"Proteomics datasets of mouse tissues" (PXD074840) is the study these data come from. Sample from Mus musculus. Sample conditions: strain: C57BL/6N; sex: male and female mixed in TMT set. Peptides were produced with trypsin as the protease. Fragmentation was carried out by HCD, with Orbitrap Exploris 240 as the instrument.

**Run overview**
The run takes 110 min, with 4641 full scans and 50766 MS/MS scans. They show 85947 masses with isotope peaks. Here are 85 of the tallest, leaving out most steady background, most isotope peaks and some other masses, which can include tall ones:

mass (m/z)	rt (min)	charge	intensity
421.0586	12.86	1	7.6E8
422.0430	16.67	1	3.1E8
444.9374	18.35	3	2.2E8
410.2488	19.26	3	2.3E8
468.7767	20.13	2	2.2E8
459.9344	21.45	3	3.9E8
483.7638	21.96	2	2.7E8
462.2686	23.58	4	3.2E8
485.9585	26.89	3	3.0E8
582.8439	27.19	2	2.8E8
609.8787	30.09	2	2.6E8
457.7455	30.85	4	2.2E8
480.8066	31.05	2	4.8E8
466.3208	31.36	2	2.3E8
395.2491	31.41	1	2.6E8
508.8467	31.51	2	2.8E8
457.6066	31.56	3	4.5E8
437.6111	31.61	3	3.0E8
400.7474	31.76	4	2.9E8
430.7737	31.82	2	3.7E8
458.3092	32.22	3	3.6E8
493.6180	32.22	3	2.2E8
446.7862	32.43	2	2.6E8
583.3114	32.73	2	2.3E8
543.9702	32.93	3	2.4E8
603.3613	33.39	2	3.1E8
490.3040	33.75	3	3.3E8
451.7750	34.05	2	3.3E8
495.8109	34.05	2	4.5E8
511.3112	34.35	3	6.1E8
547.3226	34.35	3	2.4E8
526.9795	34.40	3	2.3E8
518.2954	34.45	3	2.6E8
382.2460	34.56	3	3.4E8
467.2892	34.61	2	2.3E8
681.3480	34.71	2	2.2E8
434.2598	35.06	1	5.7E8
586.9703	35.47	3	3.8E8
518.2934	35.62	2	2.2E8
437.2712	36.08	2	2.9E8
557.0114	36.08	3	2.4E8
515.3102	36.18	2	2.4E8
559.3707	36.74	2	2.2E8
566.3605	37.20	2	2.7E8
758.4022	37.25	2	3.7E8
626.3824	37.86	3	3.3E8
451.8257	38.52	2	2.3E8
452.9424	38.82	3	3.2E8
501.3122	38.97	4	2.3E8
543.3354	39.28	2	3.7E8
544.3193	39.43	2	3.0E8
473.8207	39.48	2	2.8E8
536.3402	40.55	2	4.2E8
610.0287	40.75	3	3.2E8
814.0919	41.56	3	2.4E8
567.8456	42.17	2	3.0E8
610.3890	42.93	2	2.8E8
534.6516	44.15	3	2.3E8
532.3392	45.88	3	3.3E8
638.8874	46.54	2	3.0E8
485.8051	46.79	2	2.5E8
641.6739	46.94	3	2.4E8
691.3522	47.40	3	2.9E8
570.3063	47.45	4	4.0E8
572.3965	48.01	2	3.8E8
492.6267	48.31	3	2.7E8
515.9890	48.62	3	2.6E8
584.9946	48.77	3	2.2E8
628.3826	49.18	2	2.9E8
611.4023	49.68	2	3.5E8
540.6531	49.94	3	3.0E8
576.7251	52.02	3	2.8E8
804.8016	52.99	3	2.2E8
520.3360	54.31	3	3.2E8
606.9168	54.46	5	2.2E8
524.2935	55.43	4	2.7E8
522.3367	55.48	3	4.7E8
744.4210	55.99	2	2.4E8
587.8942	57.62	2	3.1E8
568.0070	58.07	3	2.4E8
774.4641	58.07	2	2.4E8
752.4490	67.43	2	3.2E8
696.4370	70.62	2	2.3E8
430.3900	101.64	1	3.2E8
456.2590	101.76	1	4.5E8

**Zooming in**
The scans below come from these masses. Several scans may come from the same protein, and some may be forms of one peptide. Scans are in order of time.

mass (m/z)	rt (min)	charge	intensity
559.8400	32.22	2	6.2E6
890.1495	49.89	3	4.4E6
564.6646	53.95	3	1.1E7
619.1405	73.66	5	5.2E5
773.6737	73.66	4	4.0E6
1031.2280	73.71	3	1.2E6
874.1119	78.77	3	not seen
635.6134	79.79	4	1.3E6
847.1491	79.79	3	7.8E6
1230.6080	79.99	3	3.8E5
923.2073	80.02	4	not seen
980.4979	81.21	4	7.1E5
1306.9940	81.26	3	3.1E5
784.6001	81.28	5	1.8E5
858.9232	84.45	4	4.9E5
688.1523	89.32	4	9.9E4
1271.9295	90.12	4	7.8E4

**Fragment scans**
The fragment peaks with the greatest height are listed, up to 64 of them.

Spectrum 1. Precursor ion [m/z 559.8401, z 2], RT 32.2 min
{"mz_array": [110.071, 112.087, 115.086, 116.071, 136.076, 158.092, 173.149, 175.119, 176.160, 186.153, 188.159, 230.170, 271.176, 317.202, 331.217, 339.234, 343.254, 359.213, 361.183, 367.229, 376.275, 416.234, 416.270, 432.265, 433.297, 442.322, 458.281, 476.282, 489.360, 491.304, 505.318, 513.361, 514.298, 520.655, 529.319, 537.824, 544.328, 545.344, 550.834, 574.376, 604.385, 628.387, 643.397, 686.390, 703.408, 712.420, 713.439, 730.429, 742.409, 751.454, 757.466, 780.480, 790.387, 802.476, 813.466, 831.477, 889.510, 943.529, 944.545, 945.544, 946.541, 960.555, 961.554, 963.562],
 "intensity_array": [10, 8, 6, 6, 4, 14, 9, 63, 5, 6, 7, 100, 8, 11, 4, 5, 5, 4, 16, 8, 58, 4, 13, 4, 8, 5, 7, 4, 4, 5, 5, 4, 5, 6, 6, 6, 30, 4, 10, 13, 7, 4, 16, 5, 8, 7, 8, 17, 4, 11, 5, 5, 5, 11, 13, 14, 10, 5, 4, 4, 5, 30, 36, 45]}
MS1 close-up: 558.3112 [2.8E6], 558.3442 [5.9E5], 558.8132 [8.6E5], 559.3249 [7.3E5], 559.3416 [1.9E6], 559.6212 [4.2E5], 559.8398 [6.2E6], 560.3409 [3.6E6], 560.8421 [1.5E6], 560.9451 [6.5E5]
Candidate sequences:
* [TMT6plex]-SVQVSTLR [confident]
Ions assigned: 175.119 (y1) | 476.282 (y4) | 703.408 (y6) | 802.476 (y7) | 317.202 (b1) | 416.270 (b2) | 544.328 (b3) | 643.397 (b4) | 730.429 (b5) | 831.477 (b6) | 158.092 (y1-17) | 271.176 (y2-17) | 712.420 (b5-18) | 813.466 (b6-18) | 550.834 (p-18^2+) | 112.087 (imm(R-17)) | 230.170 (cleaved tag)

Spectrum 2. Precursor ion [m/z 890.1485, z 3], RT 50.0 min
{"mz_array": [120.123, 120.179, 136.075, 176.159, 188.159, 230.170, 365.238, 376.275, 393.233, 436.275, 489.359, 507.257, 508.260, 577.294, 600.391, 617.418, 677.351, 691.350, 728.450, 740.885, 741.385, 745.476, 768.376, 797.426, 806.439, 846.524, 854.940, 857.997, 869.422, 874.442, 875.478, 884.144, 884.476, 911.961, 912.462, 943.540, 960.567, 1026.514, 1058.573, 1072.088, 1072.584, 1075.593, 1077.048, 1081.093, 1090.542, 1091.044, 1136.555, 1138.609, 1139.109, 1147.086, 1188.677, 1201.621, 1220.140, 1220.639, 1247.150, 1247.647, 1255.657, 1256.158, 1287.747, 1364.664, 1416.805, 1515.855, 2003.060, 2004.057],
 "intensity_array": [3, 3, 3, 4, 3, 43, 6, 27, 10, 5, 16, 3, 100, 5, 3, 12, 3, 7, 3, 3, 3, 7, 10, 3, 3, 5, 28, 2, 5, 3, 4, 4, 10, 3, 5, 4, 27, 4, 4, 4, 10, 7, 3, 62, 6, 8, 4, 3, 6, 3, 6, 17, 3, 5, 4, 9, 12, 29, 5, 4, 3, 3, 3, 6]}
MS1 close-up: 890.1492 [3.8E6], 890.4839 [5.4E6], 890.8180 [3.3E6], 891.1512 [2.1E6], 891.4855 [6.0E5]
Candidate sequences:
* [TMT6plex]-YDPYTQRVEVLDNTQQLK[TMT6plex] [confident]
Ions assigned: 376.275 (y1) | 489.359 (y2) | 617.418 (y3) | 745.476 (y4) | 846.524 (y5) | 960.567 (y6) | 1075.593 (y7) | 1188.677 (y8) | 1287.747 (y9) | 1515.855 (y11) | 1081.093 (y16^2+) | 1138.609 (y17^2+) | 393.233 (b1) | 508.260 (b2) | 768.376 (b4) | 869.422 (b5) | 577.294 (b7^2+) | 691.350 (b9^2+) | 740.885 (b10^2+) | 797.426 (b11^2+) | 854.940 (b12^2+) | 911.961 (b13^2+) | 1026.514 (b15^2+) | 1090.542 (b16^2+) | 1147.086 (b17^2+) | 600.391 (y3-17) | 728.450 (y4-17) | 943.540 (y6-17) | 1058.573 (y7-17) | 1072.088 (y16-18^2+) | 1072.584 (y16-17^2+) | 1136.555 (b7-17) | 1364.664 (b9-17) | 365.238 (a1) | 884.144 (p-18^3+) | 884.476 (p-17^3+) | 136.075 (imm(Y)) | 230.170 (cleaved tag) | 741.385 (b10^2+ 13C) | 912.462 (b13^2+ 13C) | 1091.044 (b16^2+ 13C) | 1139.109 (y17^2+ 13C)

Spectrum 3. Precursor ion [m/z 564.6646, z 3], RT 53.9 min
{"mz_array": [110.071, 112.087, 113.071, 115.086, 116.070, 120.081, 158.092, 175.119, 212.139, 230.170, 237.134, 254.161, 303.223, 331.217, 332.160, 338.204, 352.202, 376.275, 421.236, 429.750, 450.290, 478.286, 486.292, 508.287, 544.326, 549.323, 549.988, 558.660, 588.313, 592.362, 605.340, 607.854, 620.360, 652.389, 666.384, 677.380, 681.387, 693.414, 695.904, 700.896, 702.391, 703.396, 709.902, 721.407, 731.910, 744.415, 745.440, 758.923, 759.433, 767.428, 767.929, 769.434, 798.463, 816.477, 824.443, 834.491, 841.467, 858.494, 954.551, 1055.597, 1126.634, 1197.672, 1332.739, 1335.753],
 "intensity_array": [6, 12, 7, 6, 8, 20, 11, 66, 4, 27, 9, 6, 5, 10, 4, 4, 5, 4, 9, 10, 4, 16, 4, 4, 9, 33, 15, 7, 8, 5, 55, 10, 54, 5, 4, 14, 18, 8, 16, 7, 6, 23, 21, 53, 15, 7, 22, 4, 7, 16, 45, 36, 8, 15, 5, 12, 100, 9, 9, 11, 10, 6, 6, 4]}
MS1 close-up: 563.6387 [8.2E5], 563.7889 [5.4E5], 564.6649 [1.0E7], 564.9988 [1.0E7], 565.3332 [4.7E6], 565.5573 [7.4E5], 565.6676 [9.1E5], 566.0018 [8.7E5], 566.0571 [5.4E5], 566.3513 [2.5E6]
Candidate sequences:
* [TMT6plex]-TFAATIPRPFSVR [confident]
Ions assigned: 175.119 (y1) | 508.287 (y4) | 605.340 (y5) | 858.494 (y7) | 429.750 (y7^2+) | 486.292 (y8^2+) | 607.854 (y11^2+) | 681.387 (y12^2+) | 331.217 (b1) | 478.286 (b2) | 549.323 (b3) | 620.360 (b4) | 721.407 (b5) | 834.491 (b6) | 544.326 (b8^2+) | 666.384 (b10^2+) | 709.902 (b11^2+) | 759.433 (b12^2+) | 158.092 (y1-17) | 588.313 (y5-17) | 744.415 (y6-17) | 841.467 (y7-17) | 421.236 (y7-17^2+) | 954.551 (y8-17) | 1055.597 (y9-17) | 1126.634 (y10-17) | 1197.672 (y11-17) | 703.396 (b5-18) | 816.477 (b6-18) | 700.896 (b11-18^2+) | 303.223 (a1) | 450.290 (a2) | 592.362 (a4) | 693.414 (a5) | 558.660 (p-18^3+) | 254.161 (int(PR)) | 332.160 (int(PFS)) | 112.087 (imm(R-17)) | 120.081 (imm(F)) | 230.170 (cleaved tag)

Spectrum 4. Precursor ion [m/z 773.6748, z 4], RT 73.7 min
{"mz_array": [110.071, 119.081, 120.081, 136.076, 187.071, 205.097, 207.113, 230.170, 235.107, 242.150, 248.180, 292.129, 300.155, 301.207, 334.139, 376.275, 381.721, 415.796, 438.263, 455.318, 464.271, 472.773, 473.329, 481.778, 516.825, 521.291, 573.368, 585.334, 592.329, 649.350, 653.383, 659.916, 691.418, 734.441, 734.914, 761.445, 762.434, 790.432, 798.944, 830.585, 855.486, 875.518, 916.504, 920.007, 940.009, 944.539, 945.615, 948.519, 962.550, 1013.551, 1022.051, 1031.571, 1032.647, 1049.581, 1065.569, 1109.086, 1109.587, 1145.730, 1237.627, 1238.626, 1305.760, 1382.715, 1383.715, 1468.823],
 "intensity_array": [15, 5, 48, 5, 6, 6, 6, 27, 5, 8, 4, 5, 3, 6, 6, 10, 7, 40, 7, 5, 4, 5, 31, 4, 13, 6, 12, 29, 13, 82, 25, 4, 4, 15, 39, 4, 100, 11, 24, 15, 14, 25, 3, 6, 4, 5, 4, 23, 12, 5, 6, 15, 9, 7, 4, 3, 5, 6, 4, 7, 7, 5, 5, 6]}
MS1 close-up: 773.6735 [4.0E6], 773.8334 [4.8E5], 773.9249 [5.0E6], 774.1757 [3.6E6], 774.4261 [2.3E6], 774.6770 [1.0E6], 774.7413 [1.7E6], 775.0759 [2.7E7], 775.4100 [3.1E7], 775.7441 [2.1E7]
Candidate sequences:
* [TMT6plex]-AYGAGLLSSFGELQYC[Carbamidomethyl]LSDK[TMT6plex]PK[TMT6plex] [confident]
Ions assigned: 376.275 (y1) | 473.329 (y2) | 830.585 (y3) | 415.796 (y3^2+) | 945.615 (y4) | 1032.647 (y5) | 516.825 (y5^2+) | 1145.730 (y6) | 573.368 (y6^2+) | 1305.760 (y7) | 653.383 (y7^2+) | 1468.823 (y8) | 734.914 (y8^2+) | 798.944 (y9^2+) | 855.486 (y10^2+) | 920.007 (y11^2+) | 948.519 (y12^2+) | 1022.051 (y13^2+) | 1065.569 (y14^2+) | 1109.086 (y15^2+) | 301.207 (b1) | 464.271 (b2) | 521.291 (b3) | 592.329 (b4) | 649.350 (b5) | 762.434 (b6) | 875.518 (b7) | 962.550 (b8) | 1049.581 (b9) | 1382.715 (b12) | 455.318 (y2-18) | 790.432 (y9-17^2+) | 940.009 (y12-17^2+) | 944.539 (b8-18) | 1031.571 (b9-18) | 734.441 (a6) | 187.071 (int(GE)) | 205.097 (int(FG)) | 207.113 (int(SF-28)) | 235.107 (int(SF)) | 242.150 (int(LQ)) | 292.129 (int(QY)) | 300.155 (int(GEL)) | 334.139 (int(FGE)) | 120.081 (imm(F)) | 136.076 (imm(Y)) | 230.170 (cleaved tag) | 1109.587 (y15^2+ 13C) | 1383.715 (b12 13C)

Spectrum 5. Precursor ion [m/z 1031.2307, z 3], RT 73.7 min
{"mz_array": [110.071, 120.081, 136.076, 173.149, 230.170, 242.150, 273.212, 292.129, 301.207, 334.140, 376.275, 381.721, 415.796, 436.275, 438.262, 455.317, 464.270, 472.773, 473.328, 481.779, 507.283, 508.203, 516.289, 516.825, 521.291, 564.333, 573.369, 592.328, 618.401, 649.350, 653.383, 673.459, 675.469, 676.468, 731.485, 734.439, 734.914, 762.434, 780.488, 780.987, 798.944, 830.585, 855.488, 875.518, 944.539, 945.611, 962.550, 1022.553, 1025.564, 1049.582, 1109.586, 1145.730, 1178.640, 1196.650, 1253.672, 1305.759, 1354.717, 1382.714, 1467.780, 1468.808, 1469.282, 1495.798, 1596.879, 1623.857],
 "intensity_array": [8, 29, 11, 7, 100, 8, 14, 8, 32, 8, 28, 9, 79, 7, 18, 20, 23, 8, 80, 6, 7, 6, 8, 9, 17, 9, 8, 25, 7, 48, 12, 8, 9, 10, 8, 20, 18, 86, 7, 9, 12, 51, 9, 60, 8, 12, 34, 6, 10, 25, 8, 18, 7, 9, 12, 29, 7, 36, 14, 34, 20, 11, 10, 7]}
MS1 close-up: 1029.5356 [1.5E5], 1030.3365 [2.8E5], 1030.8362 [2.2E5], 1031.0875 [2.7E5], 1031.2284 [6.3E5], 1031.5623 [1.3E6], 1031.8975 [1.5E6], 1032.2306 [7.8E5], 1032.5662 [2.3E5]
Same neutral mass as scan 4, at another charge and at about the same time. The peaks in common include that scan's y5^2+, y6, y6^2+, y7, y7^2+, y8^2+, y9^2+ and y10^2+.
Candidate sequences:
* [TMT6plex]-AYGAGLLSSFGELQYC[Carbamidomethyl]LSDK[TMT6plex]PK[TMT6plex] [confident]
Ions assigned: 376.275 (y1) | 473.328 (y2) | 830.585 (y3) | 415.796 (y3^2+) | 945.611 (y4) | 516.825 (y5^2+) | 1145.730 (y6) | 573.369 (y6^2+) | 1305.759 (y7) | 653.383 (y7^2+) | 734.914 (y8^2+) | 1596.879 (y9) | 798.944 (y9^2+) | 855.488 (y10^2+) | 301.207 (b1) | 464.270 (b2) | 521.291 (b3) | 592.328 (b4) | 649.350 (b5) | 762.434 (b6) | 875.518 (b7) | 962.550 (b8) | 1049.582 (b9) | 1196.650 (b10) | 1253.672 (b11) | 1382.714 (b12) | 1495.798 (b13) | 1623.857 (b14) | 455.317 (y2-18) | 944.539 (b8-18) | 1178.640 (b10-18) | 273.212 (a1) | 436.275 (a2) | 564.333 (a4) | 734.439 (a6) | 1354.717 (a12) | 242.150 (int(LQ)) | 292.129 (int(QY)) | 334.140 (int(FGE)) | 120.081 (imm(F)) | 136.076 (imm(Y)) | 230.170 (cleaved tag)

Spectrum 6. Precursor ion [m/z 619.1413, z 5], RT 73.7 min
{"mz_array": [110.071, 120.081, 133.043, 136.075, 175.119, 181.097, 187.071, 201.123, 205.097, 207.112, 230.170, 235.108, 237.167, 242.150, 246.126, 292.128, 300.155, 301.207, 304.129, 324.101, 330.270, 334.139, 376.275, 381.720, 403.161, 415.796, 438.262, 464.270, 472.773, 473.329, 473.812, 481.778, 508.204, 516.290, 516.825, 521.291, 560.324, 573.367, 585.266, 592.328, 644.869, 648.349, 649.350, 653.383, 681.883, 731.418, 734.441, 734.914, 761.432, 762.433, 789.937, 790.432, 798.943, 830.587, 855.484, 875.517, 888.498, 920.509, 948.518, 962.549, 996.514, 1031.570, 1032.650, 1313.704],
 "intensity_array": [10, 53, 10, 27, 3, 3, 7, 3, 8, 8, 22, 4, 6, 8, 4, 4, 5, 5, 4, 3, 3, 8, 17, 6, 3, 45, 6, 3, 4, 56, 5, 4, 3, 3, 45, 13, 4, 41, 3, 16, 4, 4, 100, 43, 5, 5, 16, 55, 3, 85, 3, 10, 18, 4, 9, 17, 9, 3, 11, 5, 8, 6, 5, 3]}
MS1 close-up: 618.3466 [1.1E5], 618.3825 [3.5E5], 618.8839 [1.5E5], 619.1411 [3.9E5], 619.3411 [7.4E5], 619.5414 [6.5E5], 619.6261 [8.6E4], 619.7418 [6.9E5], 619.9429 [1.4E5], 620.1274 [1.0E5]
The same neutral mass as scan 4, at another charge and at about the same time. The peaks in common include scan 4's y5, y5^2+, y6^2+, y7^2+, y8^2+, y9^2+, y10^2+ and y12^2+.
Candidate sequences:
* [TMT6plex]-AYGAGLLSSFGELQYC[Carbamidomethyl]LSDK[TMT6plex]PK[TMT6plex] [confident]
Ions assigned: 376.275 (y1) | 473.329 (y2) | 237.167 (y2^2+) | 830.587 (y3) | 415.796 (y3^2+) | 1032.650 (y5) | 516.825 (y5^2+) | 573.367 (y6^2+) | 653.383 (y7^2+) | 734.914 (y8^2+) | 798.943 (y9^2+) | 855.484 (y10^2+) | 948.518 (y12^2+) | 301.207 (b1) | 464.270 (b2) | 521.291 (b3) | 592.328 (b4) | 649.350 (b5) | 762.433 (b6) | 875.517 (b7) | 962.549 (b8) | 644.869 (y7-17^2+) | 789.937 (y9-18^2+) | 790.432 (y9-17^2+) | 1031.570 (b9-18) | 734.441 (a6) | 187.071 (int(GE)) | 201.123 (int(LS)) | 205.097 (int(FG)) | 207.112 (int(SF-28)) | 235.108 (int(SF)) | 242.150 (int(LQ)) | 292.128 (int(QY)) | 300.155 (int(GEL)) | 324.101 (int(YC[Carbamidomethyl])) | 334.139 (int(FGE)) | 560.324 (int(SDK[TMT6plex])) | 120.081 (imm(F)) | 133.043 (imm(C(cam))) | 136.075 (imm(Y)) | 230.170 (cleaved tag)

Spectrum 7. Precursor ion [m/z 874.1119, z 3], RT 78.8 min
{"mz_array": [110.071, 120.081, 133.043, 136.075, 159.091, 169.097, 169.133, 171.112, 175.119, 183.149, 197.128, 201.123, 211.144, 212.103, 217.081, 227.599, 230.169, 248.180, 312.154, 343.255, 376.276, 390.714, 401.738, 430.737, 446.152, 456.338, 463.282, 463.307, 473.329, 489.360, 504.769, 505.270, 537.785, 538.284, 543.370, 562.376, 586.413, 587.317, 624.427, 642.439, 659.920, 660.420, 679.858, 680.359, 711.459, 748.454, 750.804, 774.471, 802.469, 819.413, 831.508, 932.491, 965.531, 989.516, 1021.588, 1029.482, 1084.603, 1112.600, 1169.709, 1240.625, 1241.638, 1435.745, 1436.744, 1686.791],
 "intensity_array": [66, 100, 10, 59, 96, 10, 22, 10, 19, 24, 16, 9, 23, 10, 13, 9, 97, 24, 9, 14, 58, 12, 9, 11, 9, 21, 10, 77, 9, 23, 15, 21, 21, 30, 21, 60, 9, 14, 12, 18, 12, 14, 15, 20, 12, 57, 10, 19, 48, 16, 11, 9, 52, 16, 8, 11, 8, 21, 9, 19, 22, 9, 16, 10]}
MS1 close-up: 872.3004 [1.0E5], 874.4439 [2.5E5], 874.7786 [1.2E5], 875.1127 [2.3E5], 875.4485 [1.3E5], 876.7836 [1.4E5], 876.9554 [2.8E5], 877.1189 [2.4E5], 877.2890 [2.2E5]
Candidate sequences:
* [TMT6plex]-LISVC[Carbamidomethyl]YFESENDWWVSK[TMT6plex] [confident]
Ions assigned: 376.276 (y1) | 463.307 (y2) | 562.376 (y3) | 748.454 (y4) | 343.255 (b1) | 456.338 (b2) | 543.370 (b3) | 642.439 (b4) | 802.469 (b5) | 965.531 (b6) | 1112.600 (b7) | 1241.638 (b8) | 1686.791 (b12) | 624.427 (b4-18) | 774.471 (a5) | 1084.603 (a7) | 201.123 (int(IS)) | 217.081 (int(ES)) | 446.152 (int(SEND)) | 120.081 (imm(F)) | 133.043 (imm(C(cam))) | 136.075 (imm(Y)) | 159.091 (imm(W)) | 230.169 (cleaved tag)

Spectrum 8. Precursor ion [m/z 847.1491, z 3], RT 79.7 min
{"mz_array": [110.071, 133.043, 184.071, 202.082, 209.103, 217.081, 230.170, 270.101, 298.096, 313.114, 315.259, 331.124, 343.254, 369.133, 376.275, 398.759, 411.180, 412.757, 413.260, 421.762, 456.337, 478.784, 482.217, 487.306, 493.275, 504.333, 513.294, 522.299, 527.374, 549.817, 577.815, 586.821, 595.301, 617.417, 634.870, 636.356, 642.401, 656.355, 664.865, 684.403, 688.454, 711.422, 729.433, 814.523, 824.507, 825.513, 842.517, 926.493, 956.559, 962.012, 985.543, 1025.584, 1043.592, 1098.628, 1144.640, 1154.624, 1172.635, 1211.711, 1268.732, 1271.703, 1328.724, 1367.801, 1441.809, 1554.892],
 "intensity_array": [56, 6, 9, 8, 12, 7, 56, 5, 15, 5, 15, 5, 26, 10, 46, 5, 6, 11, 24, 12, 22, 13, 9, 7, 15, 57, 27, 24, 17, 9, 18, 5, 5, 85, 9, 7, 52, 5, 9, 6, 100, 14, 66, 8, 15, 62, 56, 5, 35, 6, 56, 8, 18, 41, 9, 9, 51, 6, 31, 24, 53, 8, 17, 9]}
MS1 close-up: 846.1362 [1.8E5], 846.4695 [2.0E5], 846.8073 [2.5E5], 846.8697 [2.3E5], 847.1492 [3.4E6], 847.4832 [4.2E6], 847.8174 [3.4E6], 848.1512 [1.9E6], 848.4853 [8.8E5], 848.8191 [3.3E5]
Candidate sequences:
* [TMT6plex]-ILADSINSEVGILC[Carbamidomethyl]HALQK[TMT6plex] [confident]
Ions assigned: 376.275 (y1) | 504.333 (y2) | 617.417 (y3) | 688.454 (y4) | 825.513 (y5) | 413.260 (y5^2+) | 985.543 (y6) | 493.275 (y6^2+) | 1098.628 (y7) | 549.817 (y7^2+) | 1211.711 (y8) | 1268.732 (y9) | 634.870 (y9^2+) | 1367.801 (y10) | 684.403 (y10^2+) | 343.254 (b1) | 456.337 (b2) | 527.374 (b3) | 642.401 (b4) | 729.433 (b5) | 842.517 (b6) | 956.559 (b7) | 1043.592 (b8) | 1172.635 (b9) | 1271.703 (b10) | 1328.724 (b11) | 1441.809 (b12) | 1554.892 (b13) | 926.493 (b15^2+) | 962.012 (b16^2+) | 487.306 (y2-17) | 711.422 (b5-18) | 824.507 (b6-18) | 1025.584 (b8-18) | 1154.624 (b9-18) | 315.259 (a1) | 814.523 (a6) | 1144.640 (a9) | 184.071 (int(NS-18)) | 202.082 (int(NS)) | 209.103 (int(HA)) | 217.081 (int(SE)) | 270.101 (int(C[Carbamidomethyl]H-28)) | 298.096 (int(C[Carbamidomethyl]H)) | 313.114 (int(NSE-18)) | 331.124 (int(NSE)) | 369.133 (int(C[Carbamidomethyl]HA)) | 411.180 (int(LC[Carbamidomethyl]H)) | 482.217 (int(LC[Carbamidomethyl]HA)) | 110.071 (imm(H)) | 133.043 (imm(C(cam))) | 230.170 (cleaved tag)

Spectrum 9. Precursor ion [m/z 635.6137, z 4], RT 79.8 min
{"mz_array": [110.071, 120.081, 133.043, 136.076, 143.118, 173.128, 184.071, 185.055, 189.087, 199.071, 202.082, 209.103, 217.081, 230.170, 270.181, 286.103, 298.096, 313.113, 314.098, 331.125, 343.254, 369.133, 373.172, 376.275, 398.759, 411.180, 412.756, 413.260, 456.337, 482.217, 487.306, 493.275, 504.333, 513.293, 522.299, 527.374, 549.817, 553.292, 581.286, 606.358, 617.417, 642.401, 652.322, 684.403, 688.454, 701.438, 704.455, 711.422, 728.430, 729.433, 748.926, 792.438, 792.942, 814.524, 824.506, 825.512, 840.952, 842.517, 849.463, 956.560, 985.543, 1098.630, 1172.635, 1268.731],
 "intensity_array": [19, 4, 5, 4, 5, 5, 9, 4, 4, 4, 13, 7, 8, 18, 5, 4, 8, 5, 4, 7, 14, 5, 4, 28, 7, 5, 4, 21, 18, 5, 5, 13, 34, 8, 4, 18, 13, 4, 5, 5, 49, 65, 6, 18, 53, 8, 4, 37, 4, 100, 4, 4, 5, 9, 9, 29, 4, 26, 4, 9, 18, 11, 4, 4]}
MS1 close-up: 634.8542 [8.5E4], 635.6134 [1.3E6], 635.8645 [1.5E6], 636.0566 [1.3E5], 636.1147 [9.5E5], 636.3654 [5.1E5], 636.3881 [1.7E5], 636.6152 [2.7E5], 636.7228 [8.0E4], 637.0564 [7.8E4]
The same neutral mass as scan 8, at another charge and at about the same time. The peaks in common include that scan's y5, y5^2+, y6, y6^2+, y7, y7^2+, y9 and y10^2+.
Candidate sequences:
* [TMT6plex]-ILADSINSEVGILC[Carbamidomethyl]HALQK[TMT6plex] [confident]
Ions assigned: 376.275 (y1) | 504.333 (y2) | 617.417 (y3) | 688.454 (y4) | 825.512 (y5) | 413.260 (y5^2+) | 985.543 (y6) | 493.275 (y6^2+) | 1098.630 (y7) | 549.817 (y7^2+) | 606.358 (y8^2+) | 1268.731 (y9) | 684.403 (y10^2+) | 748.926 (y11^2+) | 792.438 (y12^2+) | 849.463 (y13^2+) | 343.254 (b1) | 456.337 (b2) | 527.374 (b3) | 642.401 (b4) | 729.433 (b5) | 842.517 (b6) | 956.560 (b7) | 1172.635 (b9) | 487.306 (y2-17) | 840.952 (y13-17^2+) | 711.422 (b5-18) | 824.506 (b6-18) | 701.438 (a5) | 814.524 (a6) | 184.071 (int(NS-18)) | 189.087 (int(SE-28)) | 199.071 (int(SE-18)) | 202.082 (int(NS)) | 209.103 (int(HA)) | 217.081 (int(SE)) | 270.181 (int(VGI)) | 298.096 (int(C[Carbamidomethyl]H)) | 313.113 (int(NSE-18)) | 331.125 (int(NSE)) | 369.133 (int(C[Carbamidomethyl]HA)) | 373.172 (int(SEVG)) | 411.180 (int(LC[Carbamidomethyl]H)) | 482.217 (int(LC[Carbamidomethyl]HA)) | 110.071 (imm(H)) | 133.043 (imm(C(cam))) | 230.170 (cleaved tag) | 792.942 (y12^2+ 13C)

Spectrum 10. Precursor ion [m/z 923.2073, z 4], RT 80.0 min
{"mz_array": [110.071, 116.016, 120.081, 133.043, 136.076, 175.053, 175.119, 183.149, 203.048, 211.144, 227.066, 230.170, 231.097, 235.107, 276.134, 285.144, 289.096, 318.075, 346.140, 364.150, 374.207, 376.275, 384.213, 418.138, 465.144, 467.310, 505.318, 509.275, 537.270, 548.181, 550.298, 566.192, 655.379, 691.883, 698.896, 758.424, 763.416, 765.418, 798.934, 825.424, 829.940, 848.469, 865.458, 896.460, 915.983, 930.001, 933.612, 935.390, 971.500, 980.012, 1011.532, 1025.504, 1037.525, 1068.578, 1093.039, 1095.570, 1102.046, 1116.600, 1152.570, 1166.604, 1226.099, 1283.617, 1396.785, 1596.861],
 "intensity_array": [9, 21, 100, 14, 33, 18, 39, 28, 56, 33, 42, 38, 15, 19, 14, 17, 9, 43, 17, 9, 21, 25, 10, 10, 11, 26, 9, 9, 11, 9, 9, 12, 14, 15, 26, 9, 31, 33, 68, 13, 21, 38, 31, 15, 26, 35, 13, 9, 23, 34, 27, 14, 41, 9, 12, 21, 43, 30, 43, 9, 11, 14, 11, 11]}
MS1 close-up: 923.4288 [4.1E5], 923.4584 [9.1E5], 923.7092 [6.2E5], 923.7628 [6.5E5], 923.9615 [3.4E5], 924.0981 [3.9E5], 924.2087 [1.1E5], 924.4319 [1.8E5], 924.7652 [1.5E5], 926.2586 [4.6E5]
Candidate sequences:
* TAC[Carbamidomethyl]QEYTVTEFQPLYYVAESFNDAK[TMT6plex]EK[TMT6plex] [fairly confident]
Ions assigned: 376.275 (y1) | 505.318 (y2) | 933.612 (y4) | 467.310 (y4^2+) | 655.379 (y7^2+) | 1396.785 (y8) | 698.896 (y8^2+) | 763.416 (y9^2+) | 509.275 (y9^3+) | 1596.861 (y10) | 798.934 (y10^2+) | 848.469 (y11^2+) | 930.001 (y12^2+) | 1011.532 (y13^2+) | 1116.600 (y15^2+) | 935.390 (b8-18) | 346.140 (int(ESF-18)) | 364.150 (int(ESF)) | 374.207 (int(PLY)) | 418.138 (int(C[Carbamidomethyl]QE)) | 537.270 (int(PLYY)) | 120.081 (imm(F)) | 133.043 (imm(C(cam))) | 136.076 (imm(Y)) | 230.170 (cleaved tag)

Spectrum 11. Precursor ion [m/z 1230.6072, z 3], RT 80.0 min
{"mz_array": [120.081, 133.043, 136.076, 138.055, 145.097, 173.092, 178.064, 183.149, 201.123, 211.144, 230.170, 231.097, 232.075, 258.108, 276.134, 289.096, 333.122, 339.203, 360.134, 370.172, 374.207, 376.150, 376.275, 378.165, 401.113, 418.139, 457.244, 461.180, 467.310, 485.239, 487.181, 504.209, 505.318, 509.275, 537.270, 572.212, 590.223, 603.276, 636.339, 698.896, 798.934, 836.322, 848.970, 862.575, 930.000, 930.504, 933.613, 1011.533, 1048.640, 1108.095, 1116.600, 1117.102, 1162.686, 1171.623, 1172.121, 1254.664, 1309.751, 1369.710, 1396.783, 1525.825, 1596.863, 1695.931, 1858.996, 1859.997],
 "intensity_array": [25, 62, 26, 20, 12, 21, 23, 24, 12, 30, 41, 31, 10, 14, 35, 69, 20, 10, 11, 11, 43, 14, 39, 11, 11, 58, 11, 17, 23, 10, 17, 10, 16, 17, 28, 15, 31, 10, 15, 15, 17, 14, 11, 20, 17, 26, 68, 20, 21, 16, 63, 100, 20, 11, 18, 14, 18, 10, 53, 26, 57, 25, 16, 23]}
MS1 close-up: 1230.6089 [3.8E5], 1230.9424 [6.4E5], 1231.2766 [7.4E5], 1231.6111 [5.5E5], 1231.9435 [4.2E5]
Same neutral mass as scan 10, at another charge and at about the same time. Recurring here: that scan's y4^2+, y8, y8^2+, y10, y10^2+, y12^2+, y13^2+ and y15^2+.
Candidate sequences:
* TAC[Carbamidomethyl]QEYTVTEFQPLYYVAESFNDAK[TMT6plex]EK[TMT6plex] [confident]
Ions assigned: 376.275 (y1) | 505.318 (y2) | 862.575 (y3) | 933.613 (y4) | 467.310 (y4^2+) | 1048.640 (y5) | 1162.686 (y6) | 1309.751 (y7) | 1396.783 (y8) | 698.896 (y8^2+) | 1525.825 (y9) | 1596.863 (y10) | 798.934 (y10^2+) | 1695.931 (y11) | 1858.996 (y12) | 930.000 (y12^2+) | 1011.533 (y13^2+) | 1116.600 (y15^2+) | 173.092 (b2) | 333.122 (b3) | 461.180 (b4) | 590.223 (b5) | 1108.095 (y15-17^2+) | 1171.623 (y16-18^2+) | 1172.121 (y16-17^2+) | 572.212 (b5-18) | 836.322 (b7-18) | 145.097 (a2) | 183.149 (int(PL-28)) | 201.123 (int(TV)) | 211.144 (int(PL)) | 231.097 (int(TE)) | 232.075 (int(AC[Carbamidomethyl])) | 258.108 (int(QE)) | 276.134 (int(FQ)) | 289.096 (int(C[Carbamidomethyl]Q)) | 339.203 (int(QPL)) | 360.134 (int(AC[Carbamidomethyl]Q)) | 374.207 (int(PLY)) | 378.165 (int(TEF)) | 418.139 (int(C[Carbamidomethyl]QE)) | 537.270 (int(PLYY)) | 636.339 (int(PLYYV)) | 120.081 (imm(F)) | 133.043 (imm(C(cam))) | 136.076 (imm(Y)) | 230.170 (cleaved tag) | 930.504 (y12^2+ 13C) | 1117.102 (y15^2+ 13C) | 1859.997 (y12 13C)

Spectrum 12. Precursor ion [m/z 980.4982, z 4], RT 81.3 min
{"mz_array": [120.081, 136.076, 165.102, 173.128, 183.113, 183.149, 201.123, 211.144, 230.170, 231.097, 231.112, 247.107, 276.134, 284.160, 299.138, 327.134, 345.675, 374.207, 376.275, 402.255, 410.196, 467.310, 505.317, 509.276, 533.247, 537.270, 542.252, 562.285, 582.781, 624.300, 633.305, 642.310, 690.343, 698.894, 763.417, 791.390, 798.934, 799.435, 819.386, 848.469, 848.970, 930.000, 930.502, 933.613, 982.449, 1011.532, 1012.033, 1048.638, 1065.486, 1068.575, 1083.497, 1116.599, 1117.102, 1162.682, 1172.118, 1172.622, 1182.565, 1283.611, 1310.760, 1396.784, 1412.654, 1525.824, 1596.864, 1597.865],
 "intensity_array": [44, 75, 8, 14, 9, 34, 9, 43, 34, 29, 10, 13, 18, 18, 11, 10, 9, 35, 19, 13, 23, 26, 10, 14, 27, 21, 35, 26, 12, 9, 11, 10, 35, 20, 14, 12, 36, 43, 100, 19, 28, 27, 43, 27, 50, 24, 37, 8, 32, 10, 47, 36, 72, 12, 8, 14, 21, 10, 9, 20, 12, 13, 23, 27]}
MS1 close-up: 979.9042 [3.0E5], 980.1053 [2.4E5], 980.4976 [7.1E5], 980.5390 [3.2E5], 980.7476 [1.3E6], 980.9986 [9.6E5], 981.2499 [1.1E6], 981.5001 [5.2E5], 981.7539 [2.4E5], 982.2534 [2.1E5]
Compared with scan 10, this peptide measures about 229.16 Da heavier. Recurring here: that scan's y9^2+, y9^3+, y10, y10^2+, y11^2+, y12^2+, y13^2+ and y15^2+.
Candidate sequences:
* [TMT6plex]-TAC[Carbamidomethyl]QEYTVTEFQPLYYVAESFNDAK[TMT6plex]EK[TMT6plex] [confident]
Ions assigned: 376.275 (y1) | 505.317 (y2) | 933.613 (y4) | 467.310 (y4^2+) | 1048.638 (y5) | 1162.682 (y6) | 1396.784 (y8) | 698.894 (y8^2+) | 1525.824 (y9) | 763.417 (y9^2+) | 509.276 (y9^3+) | 1596.864 (y10) | 798.934 (y10^2+) | 848.469 (y11^2+) | 930.000 (y12^2+) | 1011.532 (y13^2+) | 1116.599 (y15^2+) | 402.255 (b2) | 562.285 (b3) | 690.343 (b4) | 819.386 (b5) | 982.449 (b6) | 1083.497 (b7) | 1182.565 (b8) | 1283.611 (b9) | 1412.654 (b10) | 1172.118 (y16-17^2+) | 1065.486 (b7-18) | 791.390 (a5) | 173.128 (int(TV-28)) | 183.113 (int(TV-18)) | 183.149 (int(PL-28)) | 201.123 (int(TV)) | 211.144 (int(PL)) | 231.097 (int(TE)) | 276.134 (int(FQ)) | 299.138 (int(YY-28)) | 327.134 (int(YY)) | 374.207 (int(PLY)) | 537.270 (int(PLYY)) | 120.081 (imm(F)) | 136.076 (imm(Y)) | 230.170 (cleaved tag) | 799.435 (y10^2+ 13C) | 848.970 (y11^2+ 13C) | 930.502 (y12^2+ 13C) | 1012.033 (y13^2+ 13C) | 1117.102 (y15^2+ 13C) | 1172.622 (y16-17^2+ 13C) | 1597.865 (y10 13C)

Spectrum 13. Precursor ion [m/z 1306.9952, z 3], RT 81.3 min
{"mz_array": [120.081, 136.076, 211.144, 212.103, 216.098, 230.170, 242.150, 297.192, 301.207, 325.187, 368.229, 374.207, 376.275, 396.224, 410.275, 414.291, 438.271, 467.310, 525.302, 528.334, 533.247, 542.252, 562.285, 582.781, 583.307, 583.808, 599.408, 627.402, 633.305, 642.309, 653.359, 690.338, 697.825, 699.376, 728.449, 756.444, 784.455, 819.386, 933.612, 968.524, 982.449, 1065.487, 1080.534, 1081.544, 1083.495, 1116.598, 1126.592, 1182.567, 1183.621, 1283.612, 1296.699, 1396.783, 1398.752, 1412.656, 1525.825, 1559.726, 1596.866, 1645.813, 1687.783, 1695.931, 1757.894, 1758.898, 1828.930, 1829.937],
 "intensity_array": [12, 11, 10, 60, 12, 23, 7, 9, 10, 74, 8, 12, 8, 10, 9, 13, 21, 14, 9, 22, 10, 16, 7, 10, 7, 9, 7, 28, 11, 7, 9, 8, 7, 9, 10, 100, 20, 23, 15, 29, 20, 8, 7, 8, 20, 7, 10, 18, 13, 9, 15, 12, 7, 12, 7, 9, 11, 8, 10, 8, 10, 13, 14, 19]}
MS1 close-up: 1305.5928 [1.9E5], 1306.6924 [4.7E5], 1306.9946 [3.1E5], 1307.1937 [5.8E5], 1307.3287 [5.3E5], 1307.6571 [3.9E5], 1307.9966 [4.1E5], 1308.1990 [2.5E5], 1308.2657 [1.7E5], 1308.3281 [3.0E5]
Same neutral mass as scan 12, in a different charge state and at about the same time. Recurring here: that scan's b10, y1, y4, y4^2+, y8, y9, y10 and y15^2+.
Candidate sequences:
* [TMT6plex]-TAC[Carbamidomethyl]QEYTVTEFQPLYYVAESFNDAK[TMT6plex]EK[TMT6plex] [confident]
Ions assigned: 376.275 (y1) | 933.612 (y4) | 467.310 (y4^2+) | 1396.783 (y8) | 1525.825 (y9) | 1596.866 (y10) | 1695.931 (y11) | 1116.598 (y15^2+) | 562.285 (b3) | 690.338 (b4) | 819.386 (b5) | 982.449 (b6) | 1083.495 (b7) | 1182.567 (b8) | 1283.612 (b9) | 1412.656 (b10) | 1559.726 (b11) | 1687.783 (b12) | 1065.487 (b7-18) | 374.207 (int(PLY)) | 120.081 (imm(F)) | 136.076 (imm(Y)) | 230.170 (cleaved tag)
Apparently also in the isolation window: [TMT6plex]-ALNVEPDGTGLTC[Carbamidomethyl]SLAPNILSQL (2+, m/z 1306.69): 414.291 (b2) | 528.334 (b3) | 627.402 (b4) | 756.444 (b5) | 784.455 (y7) | 968.524 (b7) | 1126.592 (b9) | 1183.621 (b10) | 1296.699 (b11) | 1757.894 (b15) | 1828.930 (b16)

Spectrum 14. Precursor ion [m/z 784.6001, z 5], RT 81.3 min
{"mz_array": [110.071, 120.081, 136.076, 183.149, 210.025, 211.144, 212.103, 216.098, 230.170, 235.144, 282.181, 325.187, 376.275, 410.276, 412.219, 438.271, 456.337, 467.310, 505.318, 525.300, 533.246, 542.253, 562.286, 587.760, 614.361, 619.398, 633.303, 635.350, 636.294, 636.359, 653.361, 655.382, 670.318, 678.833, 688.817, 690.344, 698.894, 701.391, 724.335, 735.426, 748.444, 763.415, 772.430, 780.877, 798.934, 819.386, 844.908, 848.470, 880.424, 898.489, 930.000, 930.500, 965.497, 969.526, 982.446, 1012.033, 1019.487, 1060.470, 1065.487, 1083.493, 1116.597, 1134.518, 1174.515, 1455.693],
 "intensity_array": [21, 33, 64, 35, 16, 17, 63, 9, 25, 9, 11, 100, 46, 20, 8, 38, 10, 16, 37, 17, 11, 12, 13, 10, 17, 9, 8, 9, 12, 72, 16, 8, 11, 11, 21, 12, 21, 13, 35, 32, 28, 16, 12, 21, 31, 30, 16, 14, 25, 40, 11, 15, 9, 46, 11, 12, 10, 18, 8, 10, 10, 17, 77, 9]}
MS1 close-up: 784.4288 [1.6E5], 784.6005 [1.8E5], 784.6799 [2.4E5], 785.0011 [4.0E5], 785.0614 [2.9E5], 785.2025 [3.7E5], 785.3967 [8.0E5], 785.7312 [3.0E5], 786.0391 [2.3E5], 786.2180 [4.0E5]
The same neutral mass as scan 13, at another charge and at about the same time. Recurring here: scan 13's b3, b4, b5, b6, b7, y1, y4^2+ and y15^2+.
Candidate sequences:
* [TMT6plex]-TAC[Carbamidomethyl]QEYTVTEFQPLYYVAESFNDAK[TMT6plex]EK[TMT6plex] [confident]
Ions assigned: 376.275 (y1) | 505.318 (y2) | 467.310 (y4^2+) | 655.382 (y7^2+) | 698.894 (y8^2+) | 763.415 (y9^2+) | 798.934 (y10^2+) | 848.470 (y11^2+) | 930.000 (y12^2+) | 1116.597 (y15^2+) | 562.286 (b3) | 690.344 (b4) | 819.386 (b5) | 982.446 (b6) | 1083.493 (b7) | 1065.487 (b7-18) | 120.081 (imm(F)) | 136.076 (imm(Y)) | 230.170 (cleaved tag) | 930.500 (y12^2+ 13C)

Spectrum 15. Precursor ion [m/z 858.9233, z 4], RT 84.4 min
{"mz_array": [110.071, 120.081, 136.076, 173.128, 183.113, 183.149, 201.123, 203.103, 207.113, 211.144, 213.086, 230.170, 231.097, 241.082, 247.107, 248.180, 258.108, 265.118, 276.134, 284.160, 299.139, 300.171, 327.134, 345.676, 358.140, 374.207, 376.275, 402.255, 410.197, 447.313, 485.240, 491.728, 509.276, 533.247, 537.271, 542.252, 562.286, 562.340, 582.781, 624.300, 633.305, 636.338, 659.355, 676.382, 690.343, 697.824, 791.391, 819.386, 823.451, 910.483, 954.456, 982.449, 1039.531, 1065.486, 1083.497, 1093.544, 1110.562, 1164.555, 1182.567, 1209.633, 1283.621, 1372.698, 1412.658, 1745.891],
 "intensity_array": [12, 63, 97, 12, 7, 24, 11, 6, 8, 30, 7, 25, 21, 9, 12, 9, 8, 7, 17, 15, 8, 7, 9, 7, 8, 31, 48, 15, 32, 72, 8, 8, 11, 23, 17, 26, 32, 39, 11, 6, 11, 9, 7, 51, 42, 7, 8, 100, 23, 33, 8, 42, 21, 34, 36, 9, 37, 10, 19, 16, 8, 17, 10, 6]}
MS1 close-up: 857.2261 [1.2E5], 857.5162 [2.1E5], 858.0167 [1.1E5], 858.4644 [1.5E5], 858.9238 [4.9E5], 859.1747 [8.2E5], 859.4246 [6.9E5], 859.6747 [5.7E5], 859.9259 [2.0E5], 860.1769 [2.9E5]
Against scan 12, this peptide measures about 486.30 Da lighter. Shared peaks include that scan's b4, b5, b6, b7, b8, b9, b10 and y1. Moved by the same mass: scan 12's y4 to 447.313 (y2 here), y5 to 562.340 (y3 here), y6 to 676.382 (y4 here), y8 to 910.483 (y6 here), y9 to 1039.531 (y7 here).
Candidate sequences:
* [TMT6plex]-TAC[Carbamidomethyl]QEYTVTEFQPLYYVAESFNDAK[TMT6plex] [confident]
Ions assigned: 376.275 (y1) | 447.313 (y2) | 562.340 (y3) | 676.382 (y4) | 823.451 (y5) | 910.483 (y6) | 1039.531 (y7) | 1110.562 (y8) | 1209.633 (y9) | 1372.698 (y10) | 1745.891 (y13) | 402.255 (b2) | 562.286 (b3) | 690.343 (b4) | 819.386 (b5) | 982.449 (b6) | 1083.497 (b7) | 1182.567 (b8) | 1283.621 (b9) | 1412.658 (b10) | 659.355 (y4-17) | 1093.544 (y8-17) | 1065.486 (b7-18) | 1164.555 (b8-18) | 791.391 (a5) | 954.456 (a6) | 173.128 (int(TV-28)) | 183.113 (int(TV-18)) | 183.149 (int(PL-28)) | 201.123 (int(TV)) | 203.103 (int(TE-28)) | 211.144 (int(PL)) | 213.086 (int(TE-18)) | 231.097 (int(TE)) | 247.107 (int(YT-18)) | 258.108 (int(QE)) | 265.118 (int(YT)) | 276.134 (int(FQ)) | 299.139 (int(YY-28)) | 327.134 (int(YY)) | 374.207 (int(PLY)) | 537.271 (int(PLYY)) | 636.338 (int(PLYYV)) | 120.081 (imm(F)) | 136.076 (imm(Y)) | 230.170 (cleaved tag)

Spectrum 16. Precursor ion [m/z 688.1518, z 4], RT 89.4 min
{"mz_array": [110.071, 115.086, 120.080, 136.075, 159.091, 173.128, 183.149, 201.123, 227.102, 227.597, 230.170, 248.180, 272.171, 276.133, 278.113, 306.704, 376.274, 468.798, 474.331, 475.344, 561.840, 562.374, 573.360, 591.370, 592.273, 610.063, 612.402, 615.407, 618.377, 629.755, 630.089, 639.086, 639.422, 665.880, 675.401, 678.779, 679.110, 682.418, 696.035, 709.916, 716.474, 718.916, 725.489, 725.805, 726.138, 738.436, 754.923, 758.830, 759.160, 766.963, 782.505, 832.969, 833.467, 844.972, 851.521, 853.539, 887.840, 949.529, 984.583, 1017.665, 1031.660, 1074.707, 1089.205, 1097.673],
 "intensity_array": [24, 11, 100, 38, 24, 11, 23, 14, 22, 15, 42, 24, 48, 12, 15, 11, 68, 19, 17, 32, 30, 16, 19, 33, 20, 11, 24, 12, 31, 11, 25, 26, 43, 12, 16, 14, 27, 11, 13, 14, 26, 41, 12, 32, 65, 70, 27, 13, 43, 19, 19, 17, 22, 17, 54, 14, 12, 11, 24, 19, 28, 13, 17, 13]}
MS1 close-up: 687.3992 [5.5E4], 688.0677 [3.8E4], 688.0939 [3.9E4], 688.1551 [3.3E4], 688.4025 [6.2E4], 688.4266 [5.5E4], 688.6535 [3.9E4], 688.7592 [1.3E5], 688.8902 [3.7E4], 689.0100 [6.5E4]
Candidate sequences:
* [TMT6plex]-LFTFLPLPEIDHIMQLHVK[TMT6plex] [confident]
Ions assigned: 376.274 (y1) | 475.344 (y2) | 612.402 (y3) | 306.704 (y3^2+) | 725.489 (y4) | 853.539 (y5) | 984.583 (y6) | 1097.673 (y7) | 844.972 (y12^2+) | 591.370 (b3) | 738.436 (b4) | 851.521 (b5) | 573.360 (b3-18) | 592.273 (int(PEIDH)) | 110.071 (imm(H)) | 120.080 (imm(F)) | 230.170 (cleaved tag)

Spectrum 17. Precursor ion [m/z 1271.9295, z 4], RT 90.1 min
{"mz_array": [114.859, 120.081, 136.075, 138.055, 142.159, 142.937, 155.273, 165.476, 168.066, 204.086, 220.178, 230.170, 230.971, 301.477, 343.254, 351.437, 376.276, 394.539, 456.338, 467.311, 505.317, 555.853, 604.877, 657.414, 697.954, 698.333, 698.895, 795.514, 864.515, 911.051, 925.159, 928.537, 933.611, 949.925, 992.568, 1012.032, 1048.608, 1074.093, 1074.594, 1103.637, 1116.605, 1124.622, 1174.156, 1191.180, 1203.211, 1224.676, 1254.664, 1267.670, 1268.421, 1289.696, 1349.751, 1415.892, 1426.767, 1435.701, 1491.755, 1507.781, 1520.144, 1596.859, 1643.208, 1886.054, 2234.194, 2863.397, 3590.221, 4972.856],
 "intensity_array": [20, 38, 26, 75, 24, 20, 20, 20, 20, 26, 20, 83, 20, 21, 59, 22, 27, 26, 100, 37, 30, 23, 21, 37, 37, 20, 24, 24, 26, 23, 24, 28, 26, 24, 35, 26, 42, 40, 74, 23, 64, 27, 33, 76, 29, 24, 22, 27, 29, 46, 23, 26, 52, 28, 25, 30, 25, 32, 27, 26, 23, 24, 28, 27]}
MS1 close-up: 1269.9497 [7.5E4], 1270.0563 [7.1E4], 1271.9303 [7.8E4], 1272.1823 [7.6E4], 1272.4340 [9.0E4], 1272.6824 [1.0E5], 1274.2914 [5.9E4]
Candidate sequences:
* [TMT6plex]-LLPLELEK[TMT6plex]TAC[Carbamidomethyl]QEYTVTEFQPLYYVAESFNDAK[TMT6plex]EK[TMT6plex] isolated at M+1 [fairly confident]
Ions assigned: 376.276 (y1) | 505.317 (y2) | 933.611 (y4) | 467.311 (y4^2+) | 698.895 (y8^2+) | 1596.859 (y10) | 1116.605 (y15^2+) | 343.254 (b1) | 456.338 (b2) | 795.514 (b5) | 697.954 (b8^2+) | 992.568 (b13^2+) | 1074.093 (b14^2+) | 1124.622 (b15^2+) | 1174.156 (b16^2+) | 1224.676 (b17^2+) | 1426.767 (b20^2+) | 120.081 (imm(F)) | 136.075 (imm(Y)) | 230.170 (cleaved tag) | 1074.594 (b14^2+ 13C)

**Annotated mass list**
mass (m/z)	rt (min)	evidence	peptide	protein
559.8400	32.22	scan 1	[TMT6plex]-SVQVSTLR	Arpc1a
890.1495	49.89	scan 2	[TMT6plex]-YDPYTQRVEVLDNTQQLK[TMT6plex]	Pah
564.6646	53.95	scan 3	[TMT6plex]-TFAATIPRPFSVR	Pah
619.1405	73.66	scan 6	[TMT6plex]-AYGAGLLSSFGELQYC[Carbamidomethyl]LSDK[TMT6plex]PK[TMT6plex]	Pah
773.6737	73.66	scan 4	[TMT6plex]-AYGAGLLSSFGELQYC[Carbamidomethyl]LSDK[TMT6plex]PK[TMT6plex]	Pah
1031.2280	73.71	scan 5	[TMT6plex]-AYGAGLLSSFGELQYC[Carbamidomethyl]LSDK[TMT6plex]PK[TMT6plex]	Pah
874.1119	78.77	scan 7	[TMT6plex]-LISVC[Carbamidomethyl]YFESENDWWVSK[TMT6plex]	Arpc1a
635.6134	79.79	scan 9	[TMT6plex]-ILADSINSEVGILC[Carbamidomethyl]HALQK[TMT6plex]	Pah
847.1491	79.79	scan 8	[TMT6plex]-ILADSINSEVGILC[Carbamidomethyl]HALQK[TMT6plex]	Pah
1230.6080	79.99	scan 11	TAC[Carbamidomethyl]QEYTVTEFQPLYYVAESFNDAK[TMT6plex]EK[TMT6plex]	Pah
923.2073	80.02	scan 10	TAC[Carbamidomethyl]QEYTVTEFQPLYYVAESFNDAK[TMT6plex]EK[TMT6plex]	Pah
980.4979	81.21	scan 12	[TMT6plex]-TAC[Carbamidomethyl]QEYTVTEFQPLYYVAESFNDAK[TMT6plex]EK[TMT6plex]	Pah
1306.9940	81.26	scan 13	[TMT6plex]-TAC[Carbamidomethyl]QEYTVTEFQPLYYVAESFNDAK[TMT6plex]EK[TMT6plex]	Pah
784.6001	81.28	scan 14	[TMT6plex]-TAC[Carbamidomethyl]QEYTVTEFQPLYYVAESFNDAK[TMT6plex]EK[TMT6plex]	Pah
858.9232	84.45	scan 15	[TMT6plex]-TAC[Carbamidomethyl]QEYTVTEFQPLYYVAESFNDAK[TMT6plex]	Pah
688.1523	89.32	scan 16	[TMT6plex]-LFTFLPLPEIDHIMQLHVK[TMT6plex]	Yars2
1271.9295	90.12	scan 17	[TMT6plex]-LLPLELEK[TMT6plex]TAC[Carbamidomethyl]QEYTVTEFQPLYYVAESFNDAK[TMT6plex]EK[TMT6plex] isolated at M+1	Pah

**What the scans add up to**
- Scans 1 and 7: 2 peptides of Actin-related protein 2/3 complex subunit 1A (Arpc1a, Q9R0Q6). These scans cover residues 119-135 and 236-243 of its 370 residues.
- Scans 2, 3, 4, 5, 6, 8, 9, 10, 11, 12, 13, 14, 15 and 17: 7 peptides of Phenylalanine-4-hydroxylase (Pah, P16331). These scans cover residues 342-398 and 401-450 of its 453 residues.